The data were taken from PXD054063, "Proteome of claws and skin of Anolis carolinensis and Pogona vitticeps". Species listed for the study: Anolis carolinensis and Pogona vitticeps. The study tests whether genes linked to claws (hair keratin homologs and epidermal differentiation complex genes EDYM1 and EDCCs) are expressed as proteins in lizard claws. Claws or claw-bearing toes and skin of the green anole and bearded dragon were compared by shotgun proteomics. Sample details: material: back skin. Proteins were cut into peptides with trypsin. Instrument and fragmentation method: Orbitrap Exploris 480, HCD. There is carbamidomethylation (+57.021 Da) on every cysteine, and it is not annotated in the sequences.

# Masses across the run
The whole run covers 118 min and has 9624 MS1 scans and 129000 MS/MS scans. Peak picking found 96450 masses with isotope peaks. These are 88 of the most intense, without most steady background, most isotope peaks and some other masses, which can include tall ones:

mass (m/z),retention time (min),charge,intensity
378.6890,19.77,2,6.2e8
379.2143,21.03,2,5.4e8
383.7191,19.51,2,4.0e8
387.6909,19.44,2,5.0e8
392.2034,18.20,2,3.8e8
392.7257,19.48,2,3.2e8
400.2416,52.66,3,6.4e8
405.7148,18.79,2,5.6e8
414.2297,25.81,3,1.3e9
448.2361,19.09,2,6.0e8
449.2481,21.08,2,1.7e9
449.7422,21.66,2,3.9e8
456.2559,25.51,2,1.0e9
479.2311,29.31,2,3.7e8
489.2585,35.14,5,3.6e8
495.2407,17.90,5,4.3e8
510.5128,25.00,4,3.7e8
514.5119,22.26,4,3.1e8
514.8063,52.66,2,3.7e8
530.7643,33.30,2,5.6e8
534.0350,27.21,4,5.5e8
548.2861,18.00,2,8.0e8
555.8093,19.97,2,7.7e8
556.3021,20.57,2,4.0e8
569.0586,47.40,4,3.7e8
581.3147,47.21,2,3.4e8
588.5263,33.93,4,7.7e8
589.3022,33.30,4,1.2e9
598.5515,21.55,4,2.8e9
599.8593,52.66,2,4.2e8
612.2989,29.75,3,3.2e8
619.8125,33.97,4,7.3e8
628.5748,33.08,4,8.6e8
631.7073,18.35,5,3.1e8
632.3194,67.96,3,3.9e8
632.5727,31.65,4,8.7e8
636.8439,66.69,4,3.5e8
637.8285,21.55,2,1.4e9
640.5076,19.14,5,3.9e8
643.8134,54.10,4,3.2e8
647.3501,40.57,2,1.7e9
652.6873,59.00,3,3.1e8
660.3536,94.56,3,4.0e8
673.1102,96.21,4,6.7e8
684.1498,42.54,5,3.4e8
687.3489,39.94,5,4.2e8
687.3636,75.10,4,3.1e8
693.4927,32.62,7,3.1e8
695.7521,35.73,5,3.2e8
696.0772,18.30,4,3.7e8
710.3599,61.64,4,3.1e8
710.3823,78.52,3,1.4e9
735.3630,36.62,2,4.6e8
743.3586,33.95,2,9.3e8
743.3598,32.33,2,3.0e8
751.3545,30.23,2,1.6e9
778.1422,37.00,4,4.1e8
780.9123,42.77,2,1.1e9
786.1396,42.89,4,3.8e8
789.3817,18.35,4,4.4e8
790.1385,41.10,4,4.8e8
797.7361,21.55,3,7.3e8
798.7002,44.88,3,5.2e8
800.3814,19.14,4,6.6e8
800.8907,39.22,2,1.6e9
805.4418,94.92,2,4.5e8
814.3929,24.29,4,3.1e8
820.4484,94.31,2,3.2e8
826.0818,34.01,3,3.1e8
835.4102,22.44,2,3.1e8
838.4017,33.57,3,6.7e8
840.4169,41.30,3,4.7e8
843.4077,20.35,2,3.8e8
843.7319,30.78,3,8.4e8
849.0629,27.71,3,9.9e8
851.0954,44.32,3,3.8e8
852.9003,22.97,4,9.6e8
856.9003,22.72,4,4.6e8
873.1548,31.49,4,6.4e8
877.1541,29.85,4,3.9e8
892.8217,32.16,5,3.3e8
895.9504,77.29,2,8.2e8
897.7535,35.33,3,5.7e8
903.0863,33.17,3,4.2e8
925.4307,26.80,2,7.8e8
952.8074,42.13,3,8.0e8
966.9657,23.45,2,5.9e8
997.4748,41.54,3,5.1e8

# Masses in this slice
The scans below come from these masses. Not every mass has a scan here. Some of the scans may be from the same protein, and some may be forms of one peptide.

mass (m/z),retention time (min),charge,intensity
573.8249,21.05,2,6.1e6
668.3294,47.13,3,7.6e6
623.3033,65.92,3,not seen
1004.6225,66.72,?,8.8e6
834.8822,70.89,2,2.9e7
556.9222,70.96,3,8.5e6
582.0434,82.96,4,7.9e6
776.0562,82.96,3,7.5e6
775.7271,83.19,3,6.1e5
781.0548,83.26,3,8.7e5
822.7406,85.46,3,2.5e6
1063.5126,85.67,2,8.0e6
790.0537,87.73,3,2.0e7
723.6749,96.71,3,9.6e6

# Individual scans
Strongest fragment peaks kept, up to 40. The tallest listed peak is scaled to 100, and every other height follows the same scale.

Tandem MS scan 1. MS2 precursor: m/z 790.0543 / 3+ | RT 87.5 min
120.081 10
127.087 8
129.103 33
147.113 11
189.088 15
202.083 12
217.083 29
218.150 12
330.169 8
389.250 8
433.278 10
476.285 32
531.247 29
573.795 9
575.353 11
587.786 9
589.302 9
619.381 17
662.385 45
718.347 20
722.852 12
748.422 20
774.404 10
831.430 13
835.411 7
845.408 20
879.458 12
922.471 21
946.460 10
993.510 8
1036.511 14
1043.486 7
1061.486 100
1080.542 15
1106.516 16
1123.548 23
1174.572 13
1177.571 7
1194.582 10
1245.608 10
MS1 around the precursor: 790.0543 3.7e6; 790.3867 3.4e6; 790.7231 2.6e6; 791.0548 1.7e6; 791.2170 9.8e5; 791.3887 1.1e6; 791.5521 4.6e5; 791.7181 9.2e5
Best match: SELKMEIDDLASNMESVSK[+43.0058]AK
How sure: 0.90
Close rivals: none in contention
Protein: Myosin-4-like (LOC110075058, A0ABM5FMB9)
What each peak is: 129.103 -> y1-H2O; 147.113 -> y1; 189.088 -> a2; 202.083 -> SN internal; 217.083 -> b2; 218.150 -> y2; 330.169 -> b3; 389.250 -> y3; 476.285 -> y4; 531.247 -> b9^2; 575.353 -> y5; 587.786 -> b10^2; 589.302 -> b5; 662.385 -> y6; 718.347 -> b6; 774.404 -> y7-NH3; 831.430 -> b7; 922.471 -> y8; 946.460 -> b8; 1036.511 -> y9; 1061.486 -> b9; 1106.516 -> y10-NH3; 1123.548 -> y10; 1174.572 -> b10; 1194.582 -> y11; 1245.608 -> b11

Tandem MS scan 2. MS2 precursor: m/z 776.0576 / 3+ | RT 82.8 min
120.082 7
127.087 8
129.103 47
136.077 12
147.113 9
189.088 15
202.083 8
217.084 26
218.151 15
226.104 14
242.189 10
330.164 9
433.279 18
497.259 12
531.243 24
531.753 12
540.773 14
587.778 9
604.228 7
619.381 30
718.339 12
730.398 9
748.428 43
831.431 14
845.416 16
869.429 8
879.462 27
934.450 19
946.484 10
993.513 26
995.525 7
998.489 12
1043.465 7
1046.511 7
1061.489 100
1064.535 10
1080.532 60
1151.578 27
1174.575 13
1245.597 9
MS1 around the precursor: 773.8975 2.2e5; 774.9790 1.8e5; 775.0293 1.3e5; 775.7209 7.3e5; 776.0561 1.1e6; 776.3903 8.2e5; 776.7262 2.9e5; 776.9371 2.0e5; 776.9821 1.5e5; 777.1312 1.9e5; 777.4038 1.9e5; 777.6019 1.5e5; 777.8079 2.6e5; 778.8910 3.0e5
Best match: SELKMEIDDLASNMESVSKAK selected as M+1
How sure: 0.99
Close rivals: none in contention
Protein: Myosin-4-like (LOC110075058, A0ABM5FMB9)
What each peak is: 129.103 -> y1-H2O; 147.113 -> y1; 189.088 -> a2; 202.083 -> SN internal; 217.084 -> b2; 218.151 -> y2; 242.189 -> LK internal; 330.164 -> b3; 433.279 -> y4; 497.259 -> y9^2; 531.243 -> b9^2; 540.773 -> y10^2; 587.778 -> b10^2; 619.381 -> y6; 718.339 -> b6; 730.398 -> y7-H2O; 748.428 -> y7; 831.431 -> b7; 879.462 -> y8; 934.450 -> y17^2; 993.513 -> y9; 998.489 -> y18^2; 1043.465 -> b9-H2O; 1046.511 -> y19-NH3^2; 1061.489 -> b9; 1080.532 -> y10; 1151.578 -> y11; 1174.575 -> b10; 1245.597 -> b11

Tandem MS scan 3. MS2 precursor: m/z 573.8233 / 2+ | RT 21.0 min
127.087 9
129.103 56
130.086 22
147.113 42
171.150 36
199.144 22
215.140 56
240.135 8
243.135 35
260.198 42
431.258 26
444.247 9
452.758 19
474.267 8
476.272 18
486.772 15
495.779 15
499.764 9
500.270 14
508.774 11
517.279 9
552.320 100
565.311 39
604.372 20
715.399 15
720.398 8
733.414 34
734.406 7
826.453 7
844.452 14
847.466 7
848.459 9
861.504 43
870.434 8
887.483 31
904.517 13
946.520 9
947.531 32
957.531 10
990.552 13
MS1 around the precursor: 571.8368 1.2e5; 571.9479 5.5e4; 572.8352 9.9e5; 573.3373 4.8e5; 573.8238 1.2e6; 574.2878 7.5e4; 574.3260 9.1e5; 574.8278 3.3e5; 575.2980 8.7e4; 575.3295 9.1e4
Best match: LEK[+43.0058]EKSELK
How sure: 0.60
Close rivals: [+43.0058]-LEKEKSELK (prob. 0.30)
Protein: Myosin-4-like (LOC110075058, A0ABM5FMB9)
What each peak is under the best match: 129.103 -> y1-H2O; 130.086 -> y1-NH3; 147.113 -> y1; 215.140 -> a2; 243.135 -> b2; 260.198 -> y2; 444.247 -> y7-NH3^2; 452.758 -> y7^2; 476.272 -> y4; 508.774 -> y8-NH3^2; 517.279 -> y8^2; 565.311 -> prec-NH3^2; 604.372 -> y5; 715.399 -> y6-H2O; 733.414 -> y6; 870.434 -> b7-NH3; 887.483 -> y7-NH3; 904.517 -> y7

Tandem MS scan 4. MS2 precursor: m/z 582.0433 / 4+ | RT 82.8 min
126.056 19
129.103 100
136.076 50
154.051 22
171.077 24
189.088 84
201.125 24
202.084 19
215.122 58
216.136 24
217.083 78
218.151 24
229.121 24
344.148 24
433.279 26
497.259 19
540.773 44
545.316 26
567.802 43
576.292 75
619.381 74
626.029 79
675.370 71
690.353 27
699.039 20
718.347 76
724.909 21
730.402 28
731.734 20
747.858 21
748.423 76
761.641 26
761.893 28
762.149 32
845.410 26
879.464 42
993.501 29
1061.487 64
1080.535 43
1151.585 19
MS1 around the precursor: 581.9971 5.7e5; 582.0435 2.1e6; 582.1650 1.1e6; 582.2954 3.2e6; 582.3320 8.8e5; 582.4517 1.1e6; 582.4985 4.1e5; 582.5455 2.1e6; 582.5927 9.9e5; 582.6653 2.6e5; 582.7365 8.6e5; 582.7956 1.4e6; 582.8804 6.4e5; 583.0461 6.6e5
Compared with scan 1, this peptide measures about 43.00 Da lighter. Shared peaks include scan 1's b2, b6, b9 and y2. Moved by the same mass: that scan's y4 to 433.279, y6 to 619.381, y8 to 879.464, y9 to 993.501, y10 to 1080.535.
Best match: SELKMEIDDLASNMESVSKAK
How sure: 0.99
Close rivals: none in contention
Protein: Myosin-4-like (LOC110075058, A0ABM5FMB9)
What each peak is: 129.103 -> y1-H2O; 189.088 -> a2; 201.125 -> y2-NH3; 202.084 -> SN internal; 216.136 -> SK internal; 217.083 -> b2; 218.151 -> y2; 229.121 -> ID internal; 344.148 -> IDD internal; 433.279 -> y4; 497.259 -> y9^2; 540.773 -> y10^2; 576.292 -> y11^2; 619.381 -> y6; 690.353 -> y13^2; 718.347 -> b6; 747.858 -> y14^2; 748.423 -> y7; 879.464 -> y8; 993.501 -> y9; 1061.487 -> b9; 1080.535 -> y10; 1151.585 -> y11

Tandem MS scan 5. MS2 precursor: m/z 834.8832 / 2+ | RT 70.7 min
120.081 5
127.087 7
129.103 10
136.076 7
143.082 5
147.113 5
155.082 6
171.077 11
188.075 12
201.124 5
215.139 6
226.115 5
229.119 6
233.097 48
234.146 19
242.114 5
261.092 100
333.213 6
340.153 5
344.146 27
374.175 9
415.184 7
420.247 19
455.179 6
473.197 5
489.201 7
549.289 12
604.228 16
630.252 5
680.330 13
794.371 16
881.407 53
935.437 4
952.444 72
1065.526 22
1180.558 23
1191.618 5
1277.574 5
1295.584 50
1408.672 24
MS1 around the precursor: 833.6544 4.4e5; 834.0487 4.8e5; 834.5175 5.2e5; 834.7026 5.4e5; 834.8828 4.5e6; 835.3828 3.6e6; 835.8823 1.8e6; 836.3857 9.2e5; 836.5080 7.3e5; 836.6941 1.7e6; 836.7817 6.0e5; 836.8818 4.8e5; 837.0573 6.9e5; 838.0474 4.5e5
Best match: MEIDDLASNMESVSK
How sure: 0.99
Close rivals: none in contention
Protein: Myosin-4-like (LOC110075058, A0ABM5FMB9)
What each peak is: 129.103 -> y1-H2O; 147.113 -> y1; 201.124 -> ID-CO internal; 229.119 -> ID internal; 233.097 -> a2; 234.146 -> y2; 261.092 -> b2; 333.213 -> y3; 344.146 -> IDD internal; 374.175 -> b3; 415.184 -> DDLA internal; 420.247 -> y4; 489.201 -> b4; 549.289 -> y5; 604.228 -> b5; 680.330 -> y6; 794.371 -> y7; 881.407 -> y8; 952.444 -> y9; 1065.526 -> y10; 1180.558 -> y11; 1277.574 -> y12-H2O; 1295.584 -> y12; 1408.672 -> y13

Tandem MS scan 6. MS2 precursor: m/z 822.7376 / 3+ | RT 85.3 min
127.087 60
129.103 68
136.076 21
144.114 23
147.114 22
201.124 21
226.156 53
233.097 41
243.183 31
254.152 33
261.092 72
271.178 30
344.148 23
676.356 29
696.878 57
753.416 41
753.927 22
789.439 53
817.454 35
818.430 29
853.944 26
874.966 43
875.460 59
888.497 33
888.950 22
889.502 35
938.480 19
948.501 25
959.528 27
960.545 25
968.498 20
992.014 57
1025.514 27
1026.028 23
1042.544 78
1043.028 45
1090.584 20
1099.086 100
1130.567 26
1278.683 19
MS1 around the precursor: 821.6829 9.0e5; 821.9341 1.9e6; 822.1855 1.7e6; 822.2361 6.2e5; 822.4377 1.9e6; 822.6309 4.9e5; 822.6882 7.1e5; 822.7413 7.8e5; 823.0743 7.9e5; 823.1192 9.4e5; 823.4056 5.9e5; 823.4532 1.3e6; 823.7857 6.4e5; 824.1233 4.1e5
Best match: no peptide assigned

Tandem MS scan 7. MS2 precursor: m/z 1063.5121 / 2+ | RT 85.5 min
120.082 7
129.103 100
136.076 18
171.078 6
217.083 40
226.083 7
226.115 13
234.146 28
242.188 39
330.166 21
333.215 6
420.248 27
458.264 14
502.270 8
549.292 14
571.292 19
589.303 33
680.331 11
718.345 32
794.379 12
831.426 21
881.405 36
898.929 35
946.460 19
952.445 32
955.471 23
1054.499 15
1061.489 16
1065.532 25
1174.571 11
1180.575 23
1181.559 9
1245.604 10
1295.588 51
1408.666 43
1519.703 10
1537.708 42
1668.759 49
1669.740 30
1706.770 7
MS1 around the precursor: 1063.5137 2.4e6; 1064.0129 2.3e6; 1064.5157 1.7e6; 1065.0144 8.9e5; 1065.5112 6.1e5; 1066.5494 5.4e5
Against scan 4, this peptide measures about 199.13 Da lighter. Shared peaks include scan 4's b2, b6 and b9. Moved by the same mass: that scan's y4 to 234.146 (y2 here), y6 to 420.248 (y4 here), y7 to 549.292 (y5 here), y8 to 680.331 (y6 here), y9 to 794.379 (y7 here).
Best match: SELKMEIDDLASNMESVSK
How sure: 0.99
Close rivals: none in contention
Protein: Myosin-4-like (LOC110075058, A0ABM5FMB9)
What each peak is: 129.103 -> y1-H2O; 217.083 -> b2; 234.146 -> y2; 242.188 -> LK internal; 330.166 -> b3; 333.215 -> y3; 420.248 -> y4; 458.264 -> b4; 502.270 -> ELKM internal; 549.292 -> y5; 571.292 -> b5-H2O; 589.303 -> b5; 680.331 -> y6; 718.345 -> b6; 794.379 -> y7; 831.426 -> b7; 881.405 -> y8; 898.929 -> y16^2; 946.460 -> b8; 952.445 -> y9; 955.471 -> y17^2; 1054.499 -> prec-H2O^2; 1061.489 -> b9; 1065.532 -> y10; 1174.571 -> b10; 1245.604 -> b11; 1295.588 -> y12; 1408.666 -> y13; 1519.703 -> y14-H2O; 1537.708 -> y14; 1668.759 -> y15; 1706.770 -> b15

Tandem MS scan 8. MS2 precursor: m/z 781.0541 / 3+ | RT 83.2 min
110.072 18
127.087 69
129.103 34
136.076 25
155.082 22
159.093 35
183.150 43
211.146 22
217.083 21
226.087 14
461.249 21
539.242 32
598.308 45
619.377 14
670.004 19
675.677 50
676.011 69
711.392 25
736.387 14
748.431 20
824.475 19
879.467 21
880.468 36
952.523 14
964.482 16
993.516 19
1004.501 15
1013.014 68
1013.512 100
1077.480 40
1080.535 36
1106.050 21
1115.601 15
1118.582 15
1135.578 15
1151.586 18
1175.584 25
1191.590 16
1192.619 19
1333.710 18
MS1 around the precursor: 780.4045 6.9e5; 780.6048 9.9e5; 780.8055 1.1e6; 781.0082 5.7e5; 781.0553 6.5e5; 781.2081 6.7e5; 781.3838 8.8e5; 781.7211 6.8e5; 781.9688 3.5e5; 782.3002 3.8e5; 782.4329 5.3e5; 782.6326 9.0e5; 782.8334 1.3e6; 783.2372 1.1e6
Against scan 4, this peptide measures about 16.00 Da heavier. The peaks in common include scan 4's b2, y6, y7, y8, y9, y10 and y11. Moved by the same mass: that scan's b9 to 1077.480.
Best match: SELKM[+15.9949]EIDDLASNMESVSKAK
How sure: 0.90
Close rivals: none in contention
Protein: Myosin-4-like (LOC110075058, A0ABM5FMB9)
What each peak is: 129.103 -> y1-H2O; 217.083 -> b2; 539.242 -> b9^2; 619.377 -> y6; 748.431 -> y7; 879.467 -> y8; 993.516 -> y9; 1077.480 -> b9; 1080.535 -> y10; 1151.586 -> y11

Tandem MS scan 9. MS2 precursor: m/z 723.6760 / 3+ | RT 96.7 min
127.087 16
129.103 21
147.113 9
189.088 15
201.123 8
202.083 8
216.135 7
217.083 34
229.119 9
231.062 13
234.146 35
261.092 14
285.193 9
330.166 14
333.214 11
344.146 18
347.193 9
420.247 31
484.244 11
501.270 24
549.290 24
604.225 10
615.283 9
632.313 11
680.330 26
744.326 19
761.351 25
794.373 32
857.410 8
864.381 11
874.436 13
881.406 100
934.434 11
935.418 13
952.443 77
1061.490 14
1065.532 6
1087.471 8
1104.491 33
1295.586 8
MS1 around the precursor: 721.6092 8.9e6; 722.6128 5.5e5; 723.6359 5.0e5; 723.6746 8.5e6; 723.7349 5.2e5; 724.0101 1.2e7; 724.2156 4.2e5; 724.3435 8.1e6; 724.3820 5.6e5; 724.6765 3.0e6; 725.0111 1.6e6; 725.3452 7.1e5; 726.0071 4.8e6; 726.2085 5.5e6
Compared with scan 7, this peptide measures about 43.00 Da heavier. The peaks in common include scan 7's y4, y5, y6, y7, y8, y9, y10 and y12. Moved by the same mass: that scan's b4 to 501.270, b5 to 632.313, b6 to 761.351, b7 to 874.436, b9 to 1104.491.
Best match: SELK[+43.0058]MEIDDLASNMESVSK
How sure: 0.90
Close rivals: none in contention
Protein: Myosin-4-like (LOC110075058, A0ABM5FMB9)
What each peak is: 129.103 -> y1-H2O; 147.113 -> y1; 189.088 -> a2; 201.123 -> ID-CO internal; 202.083 -> SN internal; 216.135 -> y2-H2O; 217.083 -> b2; 229.119 -> ID internal; 231.062 -> DD internal; 234.146 -> y2; 261.092 -> ME internal; 285.193 -> LK[+43.0058] internal; 330.166 -> b3; 333.214 -> y3; 344.146 -> IDD internal; 420.247 -> y4; 484.244 -> b4-NH3; 501.270 -> b4; 549.290 -> y5; 615.283 -> b5-NH3; 632.313 -> b5; 680.330 -> y6; 744.326 -> b6-NH3; 761.351 -> b6; 794.373 -> y7; 857.410 -> b7-NH3; 864.381 -> y8-NH3; 874.436 -> b7; 881.406 -> y8; 934.434 -> y9-H2O; 935.418 -> y9-NH3; 952.443 -> y9; 1065.532 -> y10; 1087.471 -> b9-NH3; 1104.491 -> b9; 1295.586 -> y12

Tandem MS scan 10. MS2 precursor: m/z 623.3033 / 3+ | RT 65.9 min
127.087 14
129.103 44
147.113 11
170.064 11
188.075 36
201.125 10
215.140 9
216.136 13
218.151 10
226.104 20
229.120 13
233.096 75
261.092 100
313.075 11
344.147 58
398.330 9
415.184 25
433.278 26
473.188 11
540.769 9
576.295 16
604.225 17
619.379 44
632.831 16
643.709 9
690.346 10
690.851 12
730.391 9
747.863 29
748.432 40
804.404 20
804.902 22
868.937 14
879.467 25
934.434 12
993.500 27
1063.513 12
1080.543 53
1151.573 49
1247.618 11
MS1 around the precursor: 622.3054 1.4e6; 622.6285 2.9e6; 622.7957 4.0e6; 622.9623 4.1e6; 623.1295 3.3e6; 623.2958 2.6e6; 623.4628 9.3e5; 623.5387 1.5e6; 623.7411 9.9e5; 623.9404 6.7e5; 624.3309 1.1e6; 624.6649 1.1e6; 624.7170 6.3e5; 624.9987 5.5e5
Relative to scan 5, the neutral mass is about 199.14 Da heavier. Recurring here: that scan's b2, b5 and y1. Moved by the same mass: scan 5's y2 to 433.278 (y4 here), y4 to 619.379 (y6 here), y5 to 748.432 (y7 here), y6 to 879.467 (y8 here), y7 to 993.500 (y9 here).
Best match: MEIDDLASNMESVSKAK
How sure: 0.99
Close rivals: none in contention
Protein: Myosin-4-like (LOC110075058, A0ABM5FMB9)
What each peak is: 129.103 -> y1-H2O; 147.113 -> y1; 201.125 -> y2-NH3; 216.136 -> SK internal; 218.151 -> y2; 229.120 -> ID internal; 233.096 -> a2; 261.092 -> b2; 344.147 -> IDD internal; 415.184 -> DDLA internal; 433.278 -> y4; 473.188 -> EIDD internal; 540.769 -> y10^2; 576.295 -> y11^2; 604.225 -> b5; 619.379 -> y6; 632.831 -> y12^2; 690.346 -> y13^2; 690.851 -> y13^2+i; 747.863 -> y14^2; 748.432 -> y7; 804.404 -> y15^2; 804.902 -> y15^2+i; 868.937 -> y16^2; 879.467 -> y8; 993.500 -> y9; 1063.513 -> y10-NH3; 1080.543 -> y10; 1151.573 -> y11; 1247.618 -> y12-NH3

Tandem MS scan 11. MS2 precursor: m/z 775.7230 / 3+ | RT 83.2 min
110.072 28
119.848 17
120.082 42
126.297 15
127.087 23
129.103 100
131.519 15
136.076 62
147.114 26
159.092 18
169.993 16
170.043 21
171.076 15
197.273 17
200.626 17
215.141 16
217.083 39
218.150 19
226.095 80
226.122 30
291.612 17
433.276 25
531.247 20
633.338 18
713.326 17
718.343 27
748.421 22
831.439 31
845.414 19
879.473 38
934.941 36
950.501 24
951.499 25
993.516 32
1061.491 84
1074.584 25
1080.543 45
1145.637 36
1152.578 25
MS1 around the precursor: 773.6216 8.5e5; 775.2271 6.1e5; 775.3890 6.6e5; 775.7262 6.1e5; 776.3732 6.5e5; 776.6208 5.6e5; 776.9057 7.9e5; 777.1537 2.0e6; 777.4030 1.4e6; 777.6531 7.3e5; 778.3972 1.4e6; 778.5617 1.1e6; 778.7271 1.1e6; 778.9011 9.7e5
The same neutral mass as scan 4, at another charge and at about the same time. Recurring here: scan 4's b6, b9, y2, y4, y7, y8, y9 and y10.
Best match: SELKMEIDDLASNMESVSKAK
How sure: 0.99
Close rivals: none in contention
Protein: Myosin-4-like (LOC110075058, A0ABM5FMB9)
What each peak is: 129.103 -> y1-H2O; 147.114 -> y1; 217.083 -> b2; 218.150 -> y2; 433.276 -> y4; 531.247 -> b9^2; 718.343 -> b6; 748.421 -> y7; 831.439 -> b7; 879.473 -> y8; 993.516 -> y9; 1061.491 -> b9; 1080.543 -> y10

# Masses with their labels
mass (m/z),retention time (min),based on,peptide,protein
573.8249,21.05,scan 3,LEK[+43.0058]EKSELK (site uncertain),Myosin-4-like (A0ABM5FMB9)
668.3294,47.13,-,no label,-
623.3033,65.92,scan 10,MEIDDLASNMESVSKAK,Myosin-4-like (A0ABM5FMB9)
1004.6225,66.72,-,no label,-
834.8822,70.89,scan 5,MEIDDLASNMESVSK,Myosin-4-like (A0ABM5FMB9)
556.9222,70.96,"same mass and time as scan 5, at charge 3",MEIDDLASNMESVSK,Myosin-4-like (A0ABM5FMB9)
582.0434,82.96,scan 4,SELKMEIDDLASNMESVSKAK,Myosin-4-like (A0ABM5FMB9)
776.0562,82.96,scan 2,SELKMEIDDLASNMESVSKAK selected as M+1,Myosin-4-like (A0ABM5FMB9)
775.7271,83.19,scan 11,SELKMEIDDLASNMESVSKAK,Myosin-4-like (A0ABM5FMB9)
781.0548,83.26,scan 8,SELKM[+15.9949]EIDDLASNMESVSKAK,Myosin-4-like (A0ABM5FMB9)
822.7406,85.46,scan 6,no label,-
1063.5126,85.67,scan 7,SELKMEIDDLASNMESVSK,Myosin-4-like (A0ABM5FMB9)
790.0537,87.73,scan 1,SELKMEIDDLASNMESVSK[+43.0058]AK,Myosin-4-like (A0ABM5FMB9)
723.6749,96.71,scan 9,SELK[+43.0058]MEIDDLASNMESVSK,Myosin-4-like (A0ABM5FMB9)

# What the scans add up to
- Scans 1, 2, 3, 4, 5, 7, 8, 9, 10 and 11: 5 peptides of Myosin-4-like (LOC110075058, A0ABM5FMB9). These scans cover residues 1218-1243 of its 1936 residues.